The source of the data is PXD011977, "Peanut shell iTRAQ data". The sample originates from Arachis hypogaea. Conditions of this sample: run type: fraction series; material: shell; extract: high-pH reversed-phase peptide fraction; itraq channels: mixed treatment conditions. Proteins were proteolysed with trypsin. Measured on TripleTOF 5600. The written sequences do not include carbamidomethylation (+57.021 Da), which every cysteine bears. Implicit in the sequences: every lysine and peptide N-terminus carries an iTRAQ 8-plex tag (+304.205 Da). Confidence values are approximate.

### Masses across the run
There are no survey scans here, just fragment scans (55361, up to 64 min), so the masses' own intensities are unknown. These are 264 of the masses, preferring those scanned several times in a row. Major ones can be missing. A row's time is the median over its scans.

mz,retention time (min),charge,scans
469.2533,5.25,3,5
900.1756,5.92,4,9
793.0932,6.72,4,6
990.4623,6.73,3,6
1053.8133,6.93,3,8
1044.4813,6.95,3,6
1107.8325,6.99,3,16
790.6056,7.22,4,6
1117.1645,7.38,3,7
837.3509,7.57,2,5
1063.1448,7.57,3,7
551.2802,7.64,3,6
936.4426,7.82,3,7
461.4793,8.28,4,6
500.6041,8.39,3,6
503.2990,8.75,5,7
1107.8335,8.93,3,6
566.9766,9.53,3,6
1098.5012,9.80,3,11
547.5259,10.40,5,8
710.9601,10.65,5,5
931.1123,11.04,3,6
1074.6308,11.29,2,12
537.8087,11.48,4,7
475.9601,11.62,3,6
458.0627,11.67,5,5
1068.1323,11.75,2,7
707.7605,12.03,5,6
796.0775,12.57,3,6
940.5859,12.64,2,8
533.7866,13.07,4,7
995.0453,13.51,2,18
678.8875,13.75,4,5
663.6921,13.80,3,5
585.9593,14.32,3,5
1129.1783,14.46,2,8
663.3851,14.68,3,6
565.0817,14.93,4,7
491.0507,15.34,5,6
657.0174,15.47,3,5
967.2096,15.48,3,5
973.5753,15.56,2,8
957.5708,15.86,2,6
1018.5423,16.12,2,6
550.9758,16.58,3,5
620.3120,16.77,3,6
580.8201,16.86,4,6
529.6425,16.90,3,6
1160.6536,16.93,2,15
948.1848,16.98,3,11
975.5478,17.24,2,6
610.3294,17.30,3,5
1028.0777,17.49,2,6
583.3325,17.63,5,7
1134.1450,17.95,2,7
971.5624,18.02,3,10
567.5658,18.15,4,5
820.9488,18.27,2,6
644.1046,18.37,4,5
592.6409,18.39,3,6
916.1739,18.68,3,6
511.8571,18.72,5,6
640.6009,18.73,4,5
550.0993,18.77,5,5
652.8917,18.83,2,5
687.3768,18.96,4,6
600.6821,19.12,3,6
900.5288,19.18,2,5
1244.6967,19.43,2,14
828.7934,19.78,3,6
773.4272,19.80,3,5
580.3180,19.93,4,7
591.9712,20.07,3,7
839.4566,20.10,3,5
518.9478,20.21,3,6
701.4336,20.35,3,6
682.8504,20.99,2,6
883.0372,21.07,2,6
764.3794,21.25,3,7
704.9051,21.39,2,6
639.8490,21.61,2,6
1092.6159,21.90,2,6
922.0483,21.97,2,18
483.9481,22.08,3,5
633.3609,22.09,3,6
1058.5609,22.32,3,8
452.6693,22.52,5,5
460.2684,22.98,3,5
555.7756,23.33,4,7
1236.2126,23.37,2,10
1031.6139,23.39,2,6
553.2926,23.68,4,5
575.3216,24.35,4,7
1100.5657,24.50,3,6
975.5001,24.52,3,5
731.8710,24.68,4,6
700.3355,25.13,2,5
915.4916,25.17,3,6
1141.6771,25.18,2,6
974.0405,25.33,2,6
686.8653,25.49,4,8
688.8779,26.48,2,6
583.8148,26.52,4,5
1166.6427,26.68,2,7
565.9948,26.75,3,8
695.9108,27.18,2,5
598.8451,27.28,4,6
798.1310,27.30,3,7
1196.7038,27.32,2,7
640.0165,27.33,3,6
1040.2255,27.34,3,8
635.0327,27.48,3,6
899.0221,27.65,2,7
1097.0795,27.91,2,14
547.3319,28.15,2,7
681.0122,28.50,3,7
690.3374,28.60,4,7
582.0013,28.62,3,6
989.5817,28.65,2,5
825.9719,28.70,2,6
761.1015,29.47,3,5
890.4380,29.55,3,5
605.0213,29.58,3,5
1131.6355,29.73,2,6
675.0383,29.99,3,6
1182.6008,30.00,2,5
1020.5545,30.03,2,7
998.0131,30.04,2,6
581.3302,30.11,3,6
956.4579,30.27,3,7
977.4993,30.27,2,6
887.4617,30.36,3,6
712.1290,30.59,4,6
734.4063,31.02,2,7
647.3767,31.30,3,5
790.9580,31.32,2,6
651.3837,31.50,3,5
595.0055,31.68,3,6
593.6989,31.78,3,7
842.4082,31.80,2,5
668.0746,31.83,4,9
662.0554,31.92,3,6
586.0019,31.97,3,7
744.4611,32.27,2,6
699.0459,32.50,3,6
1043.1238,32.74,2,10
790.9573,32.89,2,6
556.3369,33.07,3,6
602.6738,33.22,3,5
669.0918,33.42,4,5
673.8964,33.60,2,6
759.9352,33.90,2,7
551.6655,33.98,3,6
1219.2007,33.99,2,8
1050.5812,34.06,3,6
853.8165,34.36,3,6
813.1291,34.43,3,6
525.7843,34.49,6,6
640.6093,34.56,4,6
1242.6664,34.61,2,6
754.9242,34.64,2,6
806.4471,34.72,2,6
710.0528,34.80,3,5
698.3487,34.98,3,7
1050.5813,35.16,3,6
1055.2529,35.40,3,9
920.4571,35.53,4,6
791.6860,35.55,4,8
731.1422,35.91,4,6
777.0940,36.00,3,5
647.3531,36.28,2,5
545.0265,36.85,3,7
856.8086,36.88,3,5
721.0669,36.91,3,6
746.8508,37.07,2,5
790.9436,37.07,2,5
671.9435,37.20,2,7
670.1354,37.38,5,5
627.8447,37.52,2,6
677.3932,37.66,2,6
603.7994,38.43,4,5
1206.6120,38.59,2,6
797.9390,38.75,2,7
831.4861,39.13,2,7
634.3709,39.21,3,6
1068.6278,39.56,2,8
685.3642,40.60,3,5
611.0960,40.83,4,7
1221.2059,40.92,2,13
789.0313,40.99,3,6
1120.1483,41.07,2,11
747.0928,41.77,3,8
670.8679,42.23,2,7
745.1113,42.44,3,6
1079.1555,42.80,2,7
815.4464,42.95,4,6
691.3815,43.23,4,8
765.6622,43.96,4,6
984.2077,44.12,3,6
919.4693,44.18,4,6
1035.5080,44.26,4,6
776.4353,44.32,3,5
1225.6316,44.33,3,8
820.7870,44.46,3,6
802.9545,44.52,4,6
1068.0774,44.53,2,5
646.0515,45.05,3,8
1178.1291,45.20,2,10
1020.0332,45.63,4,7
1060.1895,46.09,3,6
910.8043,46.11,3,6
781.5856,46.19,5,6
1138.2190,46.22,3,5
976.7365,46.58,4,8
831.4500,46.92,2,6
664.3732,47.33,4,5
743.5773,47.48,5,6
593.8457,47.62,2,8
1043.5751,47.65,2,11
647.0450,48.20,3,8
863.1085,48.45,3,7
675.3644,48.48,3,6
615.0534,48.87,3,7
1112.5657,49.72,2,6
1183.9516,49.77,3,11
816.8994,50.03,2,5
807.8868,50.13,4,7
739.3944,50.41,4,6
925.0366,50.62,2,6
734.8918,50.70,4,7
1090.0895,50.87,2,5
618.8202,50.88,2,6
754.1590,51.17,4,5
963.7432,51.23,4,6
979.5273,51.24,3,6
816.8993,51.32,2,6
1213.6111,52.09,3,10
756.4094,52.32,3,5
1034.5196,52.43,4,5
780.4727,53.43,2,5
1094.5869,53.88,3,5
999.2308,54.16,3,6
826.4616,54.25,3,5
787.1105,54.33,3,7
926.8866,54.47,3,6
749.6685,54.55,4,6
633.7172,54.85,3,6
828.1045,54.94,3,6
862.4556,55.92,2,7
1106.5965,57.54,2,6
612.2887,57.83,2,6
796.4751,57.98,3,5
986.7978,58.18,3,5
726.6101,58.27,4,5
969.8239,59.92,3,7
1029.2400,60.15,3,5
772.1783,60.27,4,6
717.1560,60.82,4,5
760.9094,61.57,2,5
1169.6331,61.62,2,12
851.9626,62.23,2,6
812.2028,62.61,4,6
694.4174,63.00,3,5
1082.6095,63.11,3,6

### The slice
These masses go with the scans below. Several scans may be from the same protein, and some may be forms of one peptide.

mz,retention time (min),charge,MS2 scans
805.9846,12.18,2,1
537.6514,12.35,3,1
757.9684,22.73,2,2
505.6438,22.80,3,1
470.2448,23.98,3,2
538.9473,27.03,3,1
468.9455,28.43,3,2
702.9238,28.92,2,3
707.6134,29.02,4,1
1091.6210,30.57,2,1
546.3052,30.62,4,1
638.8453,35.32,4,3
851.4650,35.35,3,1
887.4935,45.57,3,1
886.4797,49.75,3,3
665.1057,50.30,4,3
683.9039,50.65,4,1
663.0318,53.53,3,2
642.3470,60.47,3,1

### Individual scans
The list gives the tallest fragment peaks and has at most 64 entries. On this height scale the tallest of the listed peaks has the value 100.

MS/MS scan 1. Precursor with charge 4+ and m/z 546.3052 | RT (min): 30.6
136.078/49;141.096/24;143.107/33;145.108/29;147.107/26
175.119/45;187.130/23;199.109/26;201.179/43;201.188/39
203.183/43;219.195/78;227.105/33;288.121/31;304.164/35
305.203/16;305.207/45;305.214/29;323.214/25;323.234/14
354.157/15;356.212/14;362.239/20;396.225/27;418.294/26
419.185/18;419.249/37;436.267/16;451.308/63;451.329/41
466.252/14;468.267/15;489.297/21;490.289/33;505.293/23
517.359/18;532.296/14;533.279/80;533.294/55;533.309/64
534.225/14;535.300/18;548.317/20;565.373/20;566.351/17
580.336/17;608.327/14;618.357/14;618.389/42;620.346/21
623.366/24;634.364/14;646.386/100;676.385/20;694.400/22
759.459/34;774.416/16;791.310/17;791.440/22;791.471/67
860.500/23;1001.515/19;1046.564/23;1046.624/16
Fragment assignments:
y1: 451.308
y3: 694.400
y4: 791.471
y4++: 396.225
b1: 362.239
b2: 419.249
b3: 533.294
b4: 646.386
b5: 759.459
b6: 860.500
b8: 1046.564
y3-H2O: 676.385
y4-NH3: 774.416
a3: 505.293
Candidates, best first:
1. GGNILTADVFVPENK (prob. 99%)
Source protein: ACT domain-containing protein (Ahy_B01g053673, A0A445AS95)

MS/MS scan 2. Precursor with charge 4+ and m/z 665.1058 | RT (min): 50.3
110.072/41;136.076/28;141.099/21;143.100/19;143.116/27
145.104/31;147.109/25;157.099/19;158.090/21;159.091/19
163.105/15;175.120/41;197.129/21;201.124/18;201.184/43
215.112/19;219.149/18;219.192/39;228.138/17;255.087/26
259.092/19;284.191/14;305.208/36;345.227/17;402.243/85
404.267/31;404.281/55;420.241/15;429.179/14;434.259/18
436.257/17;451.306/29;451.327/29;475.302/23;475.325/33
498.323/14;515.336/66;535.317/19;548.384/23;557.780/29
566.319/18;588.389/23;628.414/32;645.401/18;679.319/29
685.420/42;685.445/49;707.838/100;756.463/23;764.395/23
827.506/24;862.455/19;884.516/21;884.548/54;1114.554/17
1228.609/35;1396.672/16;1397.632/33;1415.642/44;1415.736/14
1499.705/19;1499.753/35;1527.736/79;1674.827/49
Fragment assignments:
y1: 175.120
y3: 345.227
y4: 402.243
y5: 515.336
y6: 628.414
y7: 685.445
y8: 756.463
y9: 827.506
y10: 884.516
b1: 404.281
b2: 475.325
b8: 1114.554
b8++: 557.780
b9: 1228.609
b10++: 679.319
b11++: 707.838
b12: 1527.736
b13: 1674.827
y1-NH3: 158.090
y2-NH3: 215.112
y10-NH3++: 434.259
b11-H2O: 1396.672
b11-NH3: 1397.632
a12: 1499.753
immonium H: 110.072
Candidates, best first:
1. VALGCGHDNEGLFVGAAGLLGLGR (prob. 99%)
Source protein: Peptidase A1 domain-containing protein (Ahy_A08g041108, A0A445C1N1)

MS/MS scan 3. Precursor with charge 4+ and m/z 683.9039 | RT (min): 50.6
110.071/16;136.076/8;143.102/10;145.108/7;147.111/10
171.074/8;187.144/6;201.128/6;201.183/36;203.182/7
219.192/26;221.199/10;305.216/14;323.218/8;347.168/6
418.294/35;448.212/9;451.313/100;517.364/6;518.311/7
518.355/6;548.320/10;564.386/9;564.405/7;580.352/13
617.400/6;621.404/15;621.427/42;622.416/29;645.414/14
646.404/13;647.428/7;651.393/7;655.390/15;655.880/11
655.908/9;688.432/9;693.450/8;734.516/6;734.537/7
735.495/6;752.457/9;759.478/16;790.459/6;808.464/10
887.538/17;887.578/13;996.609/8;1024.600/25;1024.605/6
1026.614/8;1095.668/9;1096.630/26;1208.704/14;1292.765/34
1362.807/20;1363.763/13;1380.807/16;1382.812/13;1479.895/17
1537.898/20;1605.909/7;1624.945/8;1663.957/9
Fragment assignments:
y1: 451.313
y2: 564.405
b1: 418.294
b3: 645.414
b5: 887.538
immonium Y: 136.076
Candidates, best first:
1. LLNLELQIPYFDSGFLIK isolated at M+1 (prob. 30%)
2. LLNLELEIPYFNSGFLIK isolated at M+1 (prob. 25%)
3. LNLESQLKEFRNGGSK (prob. 15%)
More than one peptide fits the precursor and some of the fragments.

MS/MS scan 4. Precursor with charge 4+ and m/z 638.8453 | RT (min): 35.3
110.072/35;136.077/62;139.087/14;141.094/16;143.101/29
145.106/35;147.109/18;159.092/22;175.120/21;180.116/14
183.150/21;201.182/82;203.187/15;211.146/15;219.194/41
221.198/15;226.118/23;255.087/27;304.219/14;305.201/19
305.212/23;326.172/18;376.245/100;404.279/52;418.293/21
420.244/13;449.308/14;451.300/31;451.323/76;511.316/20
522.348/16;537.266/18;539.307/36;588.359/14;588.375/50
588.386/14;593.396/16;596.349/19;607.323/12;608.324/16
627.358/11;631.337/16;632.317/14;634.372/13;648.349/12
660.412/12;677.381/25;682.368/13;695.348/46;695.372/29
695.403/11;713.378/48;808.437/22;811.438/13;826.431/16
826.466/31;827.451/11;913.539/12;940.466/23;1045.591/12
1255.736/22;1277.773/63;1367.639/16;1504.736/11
Fragment assignments:
y1: 451.323
y2: 588.375
y6: 1045.591
y8: 1255.736
b1: 376.245
b2: 539.307
b4: 713.378
b5: 826.466
y5-NH3: 913.539
b3-H2O: 608.324
b4-H2O: 695.372
b5-H2O: 808.437
a2: 511.316
int PLD: 326.172
immonium H: 110.072
immonium Y: 136.077
whole tag: 305.212
Candidates, best first:
1. AYSSLLEDNPLDQTIHK (prob. 99%)
Source protein: ER membrane protein complex subunit 2 (Ahy_B06g081183, A0A444YKC4)

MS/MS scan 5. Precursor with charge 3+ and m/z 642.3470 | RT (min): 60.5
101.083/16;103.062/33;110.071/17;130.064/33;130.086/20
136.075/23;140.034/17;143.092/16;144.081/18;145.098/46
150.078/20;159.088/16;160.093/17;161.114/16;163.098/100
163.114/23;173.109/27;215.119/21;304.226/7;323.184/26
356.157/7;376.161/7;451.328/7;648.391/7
Fragment assignments: -
Candidates, best first: not identified

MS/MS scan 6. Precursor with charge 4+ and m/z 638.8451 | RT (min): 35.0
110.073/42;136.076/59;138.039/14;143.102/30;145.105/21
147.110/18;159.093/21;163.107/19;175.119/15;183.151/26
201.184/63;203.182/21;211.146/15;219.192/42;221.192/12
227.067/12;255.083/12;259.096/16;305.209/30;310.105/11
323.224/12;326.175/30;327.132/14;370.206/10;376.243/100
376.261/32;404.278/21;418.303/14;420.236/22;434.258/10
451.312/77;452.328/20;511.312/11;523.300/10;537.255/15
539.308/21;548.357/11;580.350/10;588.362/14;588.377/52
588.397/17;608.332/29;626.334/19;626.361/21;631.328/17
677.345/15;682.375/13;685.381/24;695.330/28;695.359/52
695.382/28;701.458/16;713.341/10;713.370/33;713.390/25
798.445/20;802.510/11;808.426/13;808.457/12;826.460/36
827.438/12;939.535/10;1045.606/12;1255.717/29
Same precursor as scan 4 and at about the same time. Recurring here: that scan's b1, b2, b4, b5, y1, y2, y6 and y8.
Fragment assignments:
y1: 451.312
y2: 588.377
y3: 701.458
y4: 802.510
y6: 1045.606
y6++: 523.300
y8: 1255.717
y9++: 685.381
b1: 376.243
b2: 539.308
b3: 626.334
b4: 713.370
b5: 826.460
b6: 939.535
b3-H2O: 608.332
b4-H2O: 695.359
b5-H2O: 808.457
a2: 511.312
immonium H: 110.073
immonium Y: 136.076
whole tag: 305.209
Candidates, best first:
1. AYSSLLEDNPLDQTIHK (prob. 99%)
Source protein: ER membrane protein complex subunit 2 (Ahy_B06g081183, A0A444YKC4)

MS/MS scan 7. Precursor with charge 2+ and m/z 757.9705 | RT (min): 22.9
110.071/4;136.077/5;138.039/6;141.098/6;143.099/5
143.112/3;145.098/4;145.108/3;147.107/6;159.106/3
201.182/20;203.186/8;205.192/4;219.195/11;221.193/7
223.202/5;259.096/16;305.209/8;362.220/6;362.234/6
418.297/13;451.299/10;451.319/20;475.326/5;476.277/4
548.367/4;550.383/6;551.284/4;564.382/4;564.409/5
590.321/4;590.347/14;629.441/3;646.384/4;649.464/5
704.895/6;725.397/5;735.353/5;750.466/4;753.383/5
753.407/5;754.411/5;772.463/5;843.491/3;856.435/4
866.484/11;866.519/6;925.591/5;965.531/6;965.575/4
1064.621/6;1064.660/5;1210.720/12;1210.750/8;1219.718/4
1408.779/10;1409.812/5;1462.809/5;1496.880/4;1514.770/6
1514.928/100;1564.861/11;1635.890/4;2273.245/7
Fragment assignments:
y1: 451.319
y2: 550.383
y3: 649.464
y5: 925.591
b1: 362.234
b2: 475.326
b3: 590.347
b4: 753.407
b5: 866.484
b6: 965.575
b7: 1064.621
immonium Y: 136.077
Candidates, best first:
1. GLDYIVVK (prob. 99%)
Source protein: Uncharacterized protein (Ahy_A08g037784, A0A445BRT0)

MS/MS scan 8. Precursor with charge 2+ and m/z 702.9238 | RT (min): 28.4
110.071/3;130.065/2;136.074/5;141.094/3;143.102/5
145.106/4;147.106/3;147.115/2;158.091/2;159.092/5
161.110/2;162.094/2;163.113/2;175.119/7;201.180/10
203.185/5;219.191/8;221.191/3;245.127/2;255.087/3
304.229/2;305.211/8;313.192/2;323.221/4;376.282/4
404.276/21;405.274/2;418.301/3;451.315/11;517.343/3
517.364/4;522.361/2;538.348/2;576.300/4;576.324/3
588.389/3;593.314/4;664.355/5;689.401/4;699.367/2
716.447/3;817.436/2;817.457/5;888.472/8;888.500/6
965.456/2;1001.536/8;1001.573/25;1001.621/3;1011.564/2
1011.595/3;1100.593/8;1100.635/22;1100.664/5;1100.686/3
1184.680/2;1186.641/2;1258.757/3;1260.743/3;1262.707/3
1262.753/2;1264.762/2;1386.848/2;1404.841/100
Fragment assignments:
y1: 175.119
y6: 576.300
y7: 689.401
y8: 817.457
y9: 888.500
y10: 1001.573
b1: 404.276
b2: 517.364
b4: 716.447
y1-NH3: 158.091
y2-NH3: 245.127
a1: 376.282
parent: 1404.841
whole tag: 305.211
Candidates, best first:
1. VLAQLGGSISR (prob. 99%)
Source protein: Signal recognition particle 54 kDa protein (Ahy_B05g074560, A0A444YZJ2)

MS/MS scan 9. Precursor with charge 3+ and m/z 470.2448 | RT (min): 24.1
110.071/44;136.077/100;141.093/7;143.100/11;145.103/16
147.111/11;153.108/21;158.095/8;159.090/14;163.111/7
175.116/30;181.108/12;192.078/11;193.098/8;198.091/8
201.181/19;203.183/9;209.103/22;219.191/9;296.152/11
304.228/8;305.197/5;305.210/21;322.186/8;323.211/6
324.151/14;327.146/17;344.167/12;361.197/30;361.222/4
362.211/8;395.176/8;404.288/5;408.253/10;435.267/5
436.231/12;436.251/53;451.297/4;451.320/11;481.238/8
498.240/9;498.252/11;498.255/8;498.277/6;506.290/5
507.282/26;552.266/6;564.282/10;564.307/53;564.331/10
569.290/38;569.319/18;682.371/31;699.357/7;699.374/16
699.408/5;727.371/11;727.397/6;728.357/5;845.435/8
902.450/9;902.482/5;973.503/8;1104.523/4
Fragment assignments:
y1: 175.116
y2: 361.197
y3: 498.255
y4: 569.290
y5: 682.371
y6: 845.435
y7: 902.450
y8: 973.503
b1: 436.251
b2: 507.282
b3: 564.307
b4: 727.371
y1-NH3: 158.095
y2-NH3: 344.167
y4-NH3: 552.266
a1: 408.253
a4: 699.374
int AH-CO: 181.108
int AH: 209.103
int LAH: 322.186
immonium H: 110.071
immonium Y: 136.077
immonium W: 159.090
whole tag: 305.210
Candidates, best first:
1. MAGYLAHWR (prob. 99%)
Source protein: Citrate synthase (Ahy_A07g031372, A0A445C3L9)

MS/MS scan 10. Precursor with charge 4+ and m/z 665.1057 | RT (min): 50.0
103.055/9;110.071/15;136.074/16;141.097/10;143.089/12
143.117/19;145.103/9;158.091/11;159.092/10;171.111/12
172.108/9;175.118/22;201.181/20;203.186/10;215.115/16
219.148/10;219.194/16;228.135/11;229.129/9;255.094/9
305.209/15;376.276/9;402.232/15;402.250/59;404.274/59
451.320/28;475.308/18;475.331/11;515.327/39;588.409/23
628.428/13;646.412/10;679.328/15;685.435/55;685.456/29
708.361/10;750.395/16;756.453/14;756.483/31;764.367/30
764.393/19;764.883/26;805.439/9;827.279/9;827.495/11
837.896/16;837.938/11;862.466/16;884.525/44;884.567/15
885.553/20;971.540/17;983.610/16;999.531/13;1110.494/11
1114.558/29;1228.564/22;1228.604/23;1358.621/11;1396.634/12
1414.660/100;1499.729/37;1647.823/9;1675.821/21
The same precursor as scan 2 and at about the same time. Recurring here: scan 2's b9, b10++, y1, y4, y5, y7, y9 and y10.
Fragment assignments:
y1: 175.118
y4: 402.250
y5: 515.327
y7: 685.435
y8: 756.483
y9: 827.495
y10: 884.525
y11: 983.610
b1: 404.274
b3: 588.409
b5: 805.439
b6: 862.466
b7: 999.531
b8: 1114.558
b9: 1228.604
b10++: 679.328
b11: 1414.660
b12++: 764.367
y1-NH3: 158.091
y2-NH3: 215.115
b11-H2O: 1396.634
a7: 971.540
int LG-CO: 143.117
int LG: 171.111
int VGA: 228.135
immonium H: 110.071
whole tag: 305.209
Candidates, best first:
1. VALGCGHDNEGLFVGAAGLLGLGR (prob. 99%)
Source protein: Peptidase A1 domain-containing protein (Ahy_A08g041108, A0A445C1N1)

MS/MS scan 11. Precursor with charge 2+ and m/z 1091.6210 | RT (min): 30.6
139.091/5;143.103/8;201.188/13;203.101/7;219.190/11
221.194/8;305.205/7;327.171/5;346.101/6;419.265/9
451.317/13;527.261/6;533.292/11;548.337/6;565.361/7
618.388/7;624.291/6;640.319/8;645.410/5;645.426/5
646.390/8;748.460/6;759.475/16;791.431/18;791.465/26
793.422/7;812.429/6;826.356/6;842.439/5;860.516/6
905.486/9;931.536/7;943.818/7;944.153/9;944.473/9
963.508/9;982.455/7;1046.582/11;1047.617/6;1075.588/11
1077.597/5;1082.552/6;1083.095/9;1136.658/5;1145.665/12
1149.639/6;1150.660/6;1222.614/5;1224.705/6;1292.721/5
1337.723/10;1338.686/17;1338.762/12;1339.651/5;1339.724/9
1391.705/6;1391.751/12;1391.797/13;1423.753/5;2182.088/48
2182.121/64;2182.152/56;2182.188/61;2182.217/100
The same neutral mass as scan 1, in a different charge state and at about the same time. The peaks in common include that scan's b3, b4, b5, b6, b8, y1 and y4.
Fragment assignments:
y1: 451.317
y2: 565.361
y4: 791.465
y7: 1136.658
y10: 1423.753
b3: 533.292
b4: 646.390
b5: 759.475
b6: 860.516
b7: 931.536
b8: 1046.582
b9: 1145.665
b10: 1292.721
b11: 1391.797
y2-NH3: 548.337
a4: 618.388
parent-NH3++: 1083.095
Candidates, best first:
1. GGNILTADVFVPENK (prob. 99%)
Source protein: ACT domain-containing protein (Ahy_B01g053673, A0A445AS95)

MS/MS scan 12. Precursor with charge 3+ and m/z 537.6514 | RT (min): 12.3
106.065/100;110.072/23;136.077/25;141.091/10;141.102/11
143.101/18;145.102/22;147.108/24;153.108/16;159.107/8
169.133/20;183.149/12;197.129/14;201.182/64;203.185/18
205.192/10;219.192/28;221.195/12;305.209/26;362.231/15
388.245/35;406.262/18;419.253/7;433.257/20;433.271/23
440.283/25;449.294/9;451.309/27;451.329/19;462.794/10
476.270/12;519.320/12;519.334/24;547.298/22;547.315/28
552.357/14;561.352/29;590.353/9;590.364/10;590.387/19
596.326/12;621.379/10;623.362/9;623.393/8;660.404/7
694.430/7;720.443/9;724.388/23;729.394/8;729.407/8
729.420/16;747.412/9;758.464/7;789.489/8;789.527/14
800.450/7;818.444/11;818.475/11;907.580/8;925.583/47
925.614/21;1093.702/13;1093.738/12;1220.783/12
Fragment assignments:
y1: 451.309
y2: 552.357
y3: 623.393
y4: 694.430
b1: 362.231
b2: 419.253
b3: 476.270
b4: 547.315
b5: 660.404
b6: 747.412
b7: 818.475
y5-H2O++: 388.245
b6-H2O: 729.420
b7-H2O: 800.450
whole tag: 305.209
Candidates, best first:
1. GGGALSAVAATK (prob. 90%)
Source protein: Signal recognition particle 54 kDa protein (Ahy_B05g074560, A0A444YZJ2)

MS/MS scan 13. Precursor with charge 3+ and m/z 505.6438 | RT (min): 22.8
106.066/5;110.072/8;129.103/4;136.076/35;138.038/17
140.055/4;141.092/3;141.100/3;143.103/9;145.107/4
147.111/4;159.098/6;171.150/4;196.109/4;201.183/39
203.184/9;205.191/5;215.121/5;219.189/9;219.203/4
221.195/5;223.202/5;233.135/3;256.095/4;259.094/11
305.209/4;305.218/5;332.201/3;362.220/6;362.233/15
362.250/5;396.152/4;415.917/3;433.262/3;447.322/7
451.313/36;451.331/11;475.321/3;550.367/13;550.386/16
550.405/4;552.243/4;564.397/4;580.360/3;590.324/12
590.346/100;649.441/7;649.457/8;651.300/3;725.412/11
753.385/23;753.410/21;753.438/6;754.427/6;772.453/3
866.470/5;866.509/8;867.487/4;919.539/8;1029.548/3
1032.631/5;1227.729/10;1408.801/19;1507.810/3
The same neutral mass as scan 7, in a different charge state and at about the same time. The peaks in common include scan 7's b1, b2, b3, b4, y1, y2 and y3.
Fragment assignments:
y1: 451.313
y2: 550.386
y3: 649.457
b1: 362.233
b2: 475.321
b3: 590.346
b4: 753.410
b5: 866.509
a2: 447.322
a4: 725.412
immonium Y: 136.076
Candidates, best first:
1. GLDYIVVK (prob. 99%)
Source protein: Uncharacterized protein (Ahy_A08g037784, A0A445BRT0)

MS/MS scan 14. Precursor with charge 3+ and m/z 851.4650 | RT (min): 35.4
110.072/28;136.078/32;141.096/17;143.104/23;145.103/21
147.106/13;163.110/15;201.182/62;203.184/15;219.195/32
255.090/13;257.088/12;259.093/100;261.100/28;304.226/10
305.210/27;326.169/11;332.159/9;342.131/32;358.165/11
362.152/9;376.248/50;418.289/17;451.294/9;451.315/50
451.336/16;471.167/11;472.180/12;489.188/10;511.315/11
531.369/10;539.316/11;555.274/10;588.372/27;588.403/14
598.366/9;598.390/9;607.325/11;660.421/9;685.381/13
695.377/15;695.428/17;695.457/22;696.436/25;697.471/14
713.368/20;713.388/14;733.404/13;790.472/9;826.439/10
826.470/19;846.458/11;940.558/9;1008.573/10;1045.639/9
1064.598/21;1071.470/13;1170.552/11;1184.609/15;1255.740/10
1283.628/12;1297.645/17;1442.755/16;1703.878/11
Same neutral mass as scan 4, at another charge and at about the same time. Recurring here: that scan's b1, b2, b4, b5, y1, y2 and y8.
Fragment assignments:
y1: 451.315
y2: 588.372
y8: 1255.740
y9++: 685.381
b1: 376.248
b2: 539.316
b4: 713.368
b5: 826.470
b9: 1297.645
b4-H2O: 695.377
a2: 511.315
int PLD: 326.169
int PLDQT: 555.274
immonium H: 110.072
immonium Y: 136.078
whole tag: 305.210
Candidates, best first:
1. AYSSLLEDNPLDQTIHK (prob. 99%)
Source protein: ER membrane protein complex subunit 2 (Ahy_B06g081183, A0A444YKC4)

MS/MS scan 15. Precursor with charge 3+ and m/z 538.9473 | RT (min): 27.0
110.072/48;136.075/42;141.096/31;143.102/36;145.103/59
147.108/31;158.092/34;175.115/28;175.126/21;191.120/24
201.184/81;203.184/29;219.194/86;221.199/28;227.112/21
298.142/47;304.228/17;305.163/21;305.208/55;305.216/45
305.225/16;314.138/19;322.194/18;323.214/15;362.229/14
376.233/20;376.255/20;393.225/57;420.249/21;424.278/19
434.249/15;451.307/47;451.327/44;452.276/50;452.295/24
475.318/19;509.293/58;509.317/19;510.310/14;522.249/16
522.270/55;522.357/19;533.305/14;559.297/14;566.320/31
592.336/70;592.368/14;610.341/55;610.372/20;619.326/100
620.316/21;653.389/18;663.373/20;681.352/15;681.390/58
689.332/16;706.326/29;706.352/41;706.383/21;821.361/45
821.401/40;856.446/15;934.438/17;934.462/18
Fragment assignments:
y3: 393.225
y4: 522.270
y5: 619.326
y6: 706.352
y8: 934.462
b1: 452.276
b2: 509.293
b3: 610.341
b4: 681.390
y1-NH3: 158.092
y2-NH3: 305.163
y6-NH3: 689.332
b3-H2O: 592.336
b4-H2O: 663.373
a1: 424.278
a4: 653.389
int PEA: 298.142
int SPE: 314.138
whole tag: 305.216
Candidates, best first:
1. FGTALDSPEAFR (prob. 99%)
Source protein: HpcH/HpaI aldolase/citrate lyase domain-containing protein (Ahy_B06g085662, A0A444YV87)

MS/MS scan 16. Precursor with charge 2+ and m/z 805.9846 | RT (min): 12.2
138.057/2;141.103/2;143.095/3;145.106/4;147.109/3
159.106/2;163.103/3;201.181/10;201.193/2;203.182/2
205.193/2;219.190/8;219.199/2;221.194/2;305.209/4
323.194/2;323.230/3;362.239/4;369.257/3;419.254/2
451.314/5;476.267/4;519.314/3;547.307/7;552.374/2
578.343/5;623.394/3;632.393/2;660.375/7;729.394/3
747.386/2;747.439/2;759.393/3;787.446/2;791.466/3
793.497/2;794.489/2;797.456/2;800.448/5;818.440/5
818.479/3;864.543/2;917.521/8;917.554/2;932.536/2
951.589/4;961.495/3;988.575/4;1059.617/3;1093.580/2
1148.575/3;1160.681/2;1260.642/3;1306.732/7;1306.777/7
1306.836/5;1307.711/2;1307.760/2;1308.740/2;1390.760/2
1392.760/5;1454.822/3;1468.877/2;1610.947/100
The same neutral mass as scan 12, in a different charge state and at about the same time. The peaks in common include scan 12's b1, b2, b4, b7, y1 and y3.
Fragment assignments:
y1: 451.314
y2: 552.374
y3: 623.394
y5: 793.497
y6: 864.543
y7: 951.589
b1: 362.239
b2: 419.254
b4: 547.307
b6: 747.439
b7: 818.479
b8: 917.521
b9: 988.575
b10: 1059.617
b7-H2O: 800.448
Candidates, best first:
1. GGGALSAVAATK (prob. 99%)
Source protein: Signal recognition particle 54 kDa protein (Ahy_B05g074560, A0A444YZJ2)

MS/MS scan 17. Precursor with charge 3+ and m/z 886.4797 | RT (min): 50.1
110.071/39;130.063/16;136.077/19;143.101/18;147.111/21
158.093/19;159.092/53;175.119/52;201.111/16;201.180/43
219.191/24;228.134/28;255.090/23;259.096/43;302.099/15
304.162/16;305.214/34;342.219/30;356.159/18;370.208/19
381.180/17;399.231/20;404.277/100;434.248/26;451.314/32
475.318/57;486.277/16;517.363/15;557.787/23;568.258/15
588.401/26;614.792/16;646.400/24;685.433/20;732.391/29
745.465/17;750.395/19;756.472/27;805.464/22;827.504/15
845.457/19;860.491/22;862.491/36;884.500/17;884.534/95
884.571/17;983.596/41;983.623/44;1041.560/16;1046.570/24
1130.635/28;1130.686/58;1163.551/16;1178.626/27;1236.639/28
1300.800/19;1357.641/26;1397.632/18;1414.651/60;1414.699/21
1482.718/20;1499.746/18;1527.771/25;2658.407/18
Same neutral mass as scan 2, at another charge and at about the same time. The peaks in common include scan 2's b1, b2, b8++, y1, y7, y8, y9 and y10.
Fragment assignments:
y1: 175.119
y7: 685.433
y8: 756.472
y9: 827.504
y10: 884.534
y11: 983.596
y12: 1130.686
b1: 404.277
b2: 475.318
b3: 588.401
b5: 805.464
b6: 862.491
b8++: 557.787
b10: 1357.641
b11: 1414.651
b12: 1527.771
y1-NH3: 158.093
y10-NH3++: 434.248
b11-NH3: 1397.632
int VGA: 228.134
immonium H: 110.071
whole tag: 305.214
Candidates, best first:
1. VALGCGHDNEGLFVGAAGLLGLGR (prob. 99%)
Source protein: Peptidase A1 domain-containing protein (Ahy_A08g041108, A0A445C1N1)

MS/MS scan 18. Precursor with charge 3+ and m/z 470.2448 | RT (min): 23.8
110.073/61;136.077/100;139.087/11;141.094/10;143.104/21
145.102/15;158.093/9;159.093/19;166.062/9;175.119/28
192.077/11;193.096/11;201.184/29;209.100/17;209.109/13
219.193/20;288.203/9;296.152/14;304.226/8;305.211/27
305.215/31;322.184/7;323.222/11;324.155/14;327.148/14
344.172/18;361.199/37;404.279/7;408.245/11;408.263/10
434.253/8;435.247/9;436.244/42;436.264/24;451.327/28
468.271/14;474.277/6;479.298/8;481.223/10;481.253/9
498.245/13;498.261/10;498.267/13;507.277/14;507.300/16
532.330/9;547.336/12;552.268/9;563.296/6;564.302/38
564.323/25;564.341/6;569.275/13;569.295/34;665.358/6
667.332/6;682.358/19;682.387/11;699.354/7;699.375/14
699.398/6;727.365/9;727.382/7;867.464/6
Same precursor as scan 9 and at about the same time. Shared peaks include scan 9's b3, b4, y1, y2, y3, y4 and y5.
Fragment assignments:
y1: 175.119
y2: 361.199
y3: 498.261
y4: 569.295
y5: 682.387
b2: 507.300
b3: 564.302
b4: 727.382
y1-NH3: 158.093
y2-NH3: 344.172
y3-NH3: 481.223
y4-NH3: 552.268
y5-NH3: 665.358
a1: 408.263
a2: 479.298
immonium H: 110.073
immonium Y: 136.077
immonium W: 159.093
whole tag: 305.215
Candidates, best first:
1. MAGYLAHWR (prob. 99%)
Source protein: Citrate synthase (Ahy_A07g031372, A0A445C3L9)

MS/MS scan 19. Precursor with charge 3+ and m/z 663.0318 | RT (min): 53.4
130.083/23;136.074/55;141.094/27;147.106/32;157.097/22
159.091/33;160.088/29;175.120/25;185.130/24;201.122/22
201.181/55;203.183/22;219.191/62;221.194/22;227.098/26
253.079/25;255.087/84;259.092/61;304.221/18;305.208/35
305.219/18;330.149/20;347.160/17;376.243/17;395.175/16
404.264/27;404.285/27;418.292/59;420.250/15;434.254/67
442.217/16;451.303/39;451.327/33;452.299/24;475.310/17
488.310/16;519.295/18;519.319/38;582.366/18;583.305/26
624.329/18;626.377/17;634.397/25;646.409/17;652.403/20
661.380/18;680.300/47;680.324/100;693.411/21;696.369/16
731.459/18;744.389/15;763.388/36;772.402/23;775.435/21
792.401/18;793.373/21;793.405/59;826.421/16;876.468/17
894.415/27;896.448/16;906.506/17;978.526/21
Fragment assignments:
y2: 582.366
y4: 826.421
b1: 434.254
b3: 680.324
b4: 793.405
b5: 906.506
Candidates, best first:
1. EMDILAALDEMK (prob. 90%)
Source protein: Splicing factor YJU2 (Ahy_A07g036990, A0A445CHJ0)

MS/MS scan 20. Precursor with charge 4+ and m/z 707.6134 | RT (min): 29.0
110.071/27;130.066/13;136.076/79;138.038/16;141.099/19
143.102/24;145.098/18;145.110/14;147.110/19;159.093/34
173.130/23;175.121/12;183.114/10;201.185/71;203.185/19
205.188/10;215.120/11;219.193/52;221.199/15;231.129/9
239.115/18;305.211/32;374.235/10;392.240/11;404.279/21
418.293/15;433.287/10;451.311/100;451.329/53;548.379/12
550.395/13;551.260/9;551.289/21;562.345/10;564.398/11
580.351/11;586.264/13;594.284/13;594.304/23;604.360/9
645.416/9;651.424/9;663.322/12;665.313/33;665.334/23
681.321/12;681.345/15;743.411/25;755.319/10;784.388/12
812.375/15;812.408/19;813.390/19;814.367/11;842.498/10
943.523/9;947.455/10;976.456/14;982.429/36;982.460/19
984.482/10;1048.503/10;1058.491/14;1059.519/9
Fragment assignments: -
Candidates, best first: none found

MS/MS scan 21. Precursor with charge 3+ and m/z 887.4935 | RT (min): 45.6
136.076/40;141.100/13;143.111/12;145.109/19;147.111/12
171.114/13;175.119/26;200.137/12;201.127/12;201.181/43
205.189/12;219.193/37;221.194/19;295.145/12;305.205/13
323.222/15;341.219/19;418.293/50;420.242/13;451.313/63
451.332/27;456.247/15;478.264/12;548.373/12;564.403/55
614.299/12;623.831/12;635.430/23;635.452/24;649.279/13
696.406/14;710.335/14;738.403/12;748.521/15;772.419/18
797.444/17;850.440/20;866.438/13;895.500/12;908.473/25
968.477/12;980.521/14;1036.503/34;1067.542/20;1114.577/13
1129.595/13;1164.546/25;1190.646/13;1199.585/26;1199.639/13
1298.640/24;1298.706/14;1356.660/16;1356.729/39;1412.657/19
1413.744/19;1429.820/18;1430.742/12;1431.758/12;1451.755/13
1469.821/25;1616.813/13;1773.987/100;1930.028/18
Fragment assignments: -
Candidates, best first: no confident match

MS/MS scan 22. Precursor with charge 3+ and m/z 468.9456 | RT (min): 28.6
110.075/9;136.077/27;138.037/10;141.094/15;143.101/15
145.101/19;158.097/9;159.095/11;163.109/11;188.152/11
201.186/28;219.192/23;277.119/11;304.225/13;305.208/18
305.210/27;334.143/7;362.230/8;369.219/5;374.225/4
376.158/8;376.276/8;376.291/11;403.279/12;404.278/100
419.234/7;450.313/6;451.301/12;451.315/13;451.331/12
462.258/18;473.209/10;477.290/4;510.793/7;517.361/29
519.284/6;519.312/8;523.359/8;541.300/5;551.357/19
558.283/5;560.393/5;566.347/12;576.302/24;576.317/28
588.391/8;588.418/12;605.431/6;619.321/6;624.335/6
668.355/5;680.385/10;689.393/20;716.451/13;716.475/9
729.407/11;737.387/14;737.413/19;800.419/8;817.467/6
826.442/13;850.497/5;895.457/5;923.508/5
The same neutral mass as scan 8, at another charge and at about the same time. The peaks in common include that scan's b1, b2, b4, y7 and y8.
Fragment assignments:
y4: 462.258
y5: 519.284
y6: 576.317
y7: 689.393
y8: 817.467
b1: 404.278
b2: 517.361
b3: 588.391
b4: 716.451
y8-NH3: 800.419
a1: 376.291
a3: 560.393
whole tag: 305.210
Candidates, best first:
1. VLAQLGGSISR (prob. 99%)
Source protein: Signal recognition particle 54 kDa protein (Ahy_B05g074560, A0A444YZJ2)

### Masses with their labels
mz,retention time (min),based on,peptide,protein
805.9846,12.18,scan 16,GGGALSAVAATK,Signal recognition particle 54 kDa protein (A0A444YZJ2)
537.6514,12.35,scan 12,GGGALSAVAATK,Signal recognition particle 54 kDa protein (A0A444YZJ2)
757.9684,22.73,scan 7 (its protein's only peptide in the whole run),GLDYIVVK,Uncharacterized protein (A0A445BRT0) (rests on one peptide)
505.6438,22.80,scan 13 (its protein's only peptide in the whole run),GLDYIVVK,Uncharacterized protein (A0A445BRT0) (rests on one peptide)
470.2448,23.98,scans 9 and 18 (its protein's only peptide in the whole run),MAGYLAHWR,Citrate synthase (A0A445C3L9) (rests on one peptide)
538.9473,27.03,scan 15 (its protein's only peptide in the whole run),FGTALDSPEAFR,HpcH/HpaI aldolase/citrate lyase domain-containing protein (A0A444YV87) (rests on one peptide)
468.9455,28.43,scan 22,VLAQLGGSISR,Signal recognition particle 54 kDa protein (A0A444YZJ2)
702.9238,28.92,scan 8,VLAQLGGSISR,Signal recognition particle 54 kDa protein (A0A444YZJ2)
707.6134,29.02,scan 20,not assigned,-
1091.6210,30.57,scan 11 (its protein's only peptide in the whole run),GGNILTADVFVPENK,ACT domain-containing protein (A0A445AS95) (rests on one peptide)
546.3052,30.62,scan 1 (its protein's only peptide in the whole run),GGNILTADVFVPENK,ACT domain-containing protein (A0A445AS95) (rests on one peptide)
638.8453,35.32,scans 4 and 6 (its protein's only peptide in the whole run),AYSSLLEDNPLDQTIHK,ER membrane protein complex subunit 2 (A0A444YKC4) (rests on one peptide)
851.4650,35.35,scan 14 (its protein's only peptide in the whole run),AYSSLLEDNPLDQTIHK,ER membrane protein complex subunit 2 (A0A444YKC4) (rests on one peptide)
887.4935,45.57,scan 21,not assigned,-
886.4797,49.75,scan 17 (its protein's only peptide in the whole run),VALGCGHDNEGLFVGAAGLLGLGR,Peptidase A1 domain-containing protein (A0A445C1N1) (rests on one peptide)
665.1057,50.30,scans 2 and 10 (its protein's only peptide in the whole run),VALGCGHDNEGLFVGAAGLLGLGR,Peptidase A1 domain-containing protein (A0A445C1N1) (rests on one peptide)
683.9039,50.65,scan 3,LLNLELQIPYFDSGFLIK isolated at M+1 (only a guess),-
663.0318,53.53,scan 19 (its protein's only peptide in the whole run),EMDILAALDEMK,Splicing factor YJU2 (A0A445CHJ0) (rests on one peptide)
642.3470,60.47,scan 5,not assigned,-

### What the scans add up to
- Scans 8, 12, 16 and 22: 2 peptides of Signal recognition particle 54 kDa protein (Ahy_B05g074560, A0A444YZJ2). These scans cover residues 2-12 and 256-267 of its 464 residues.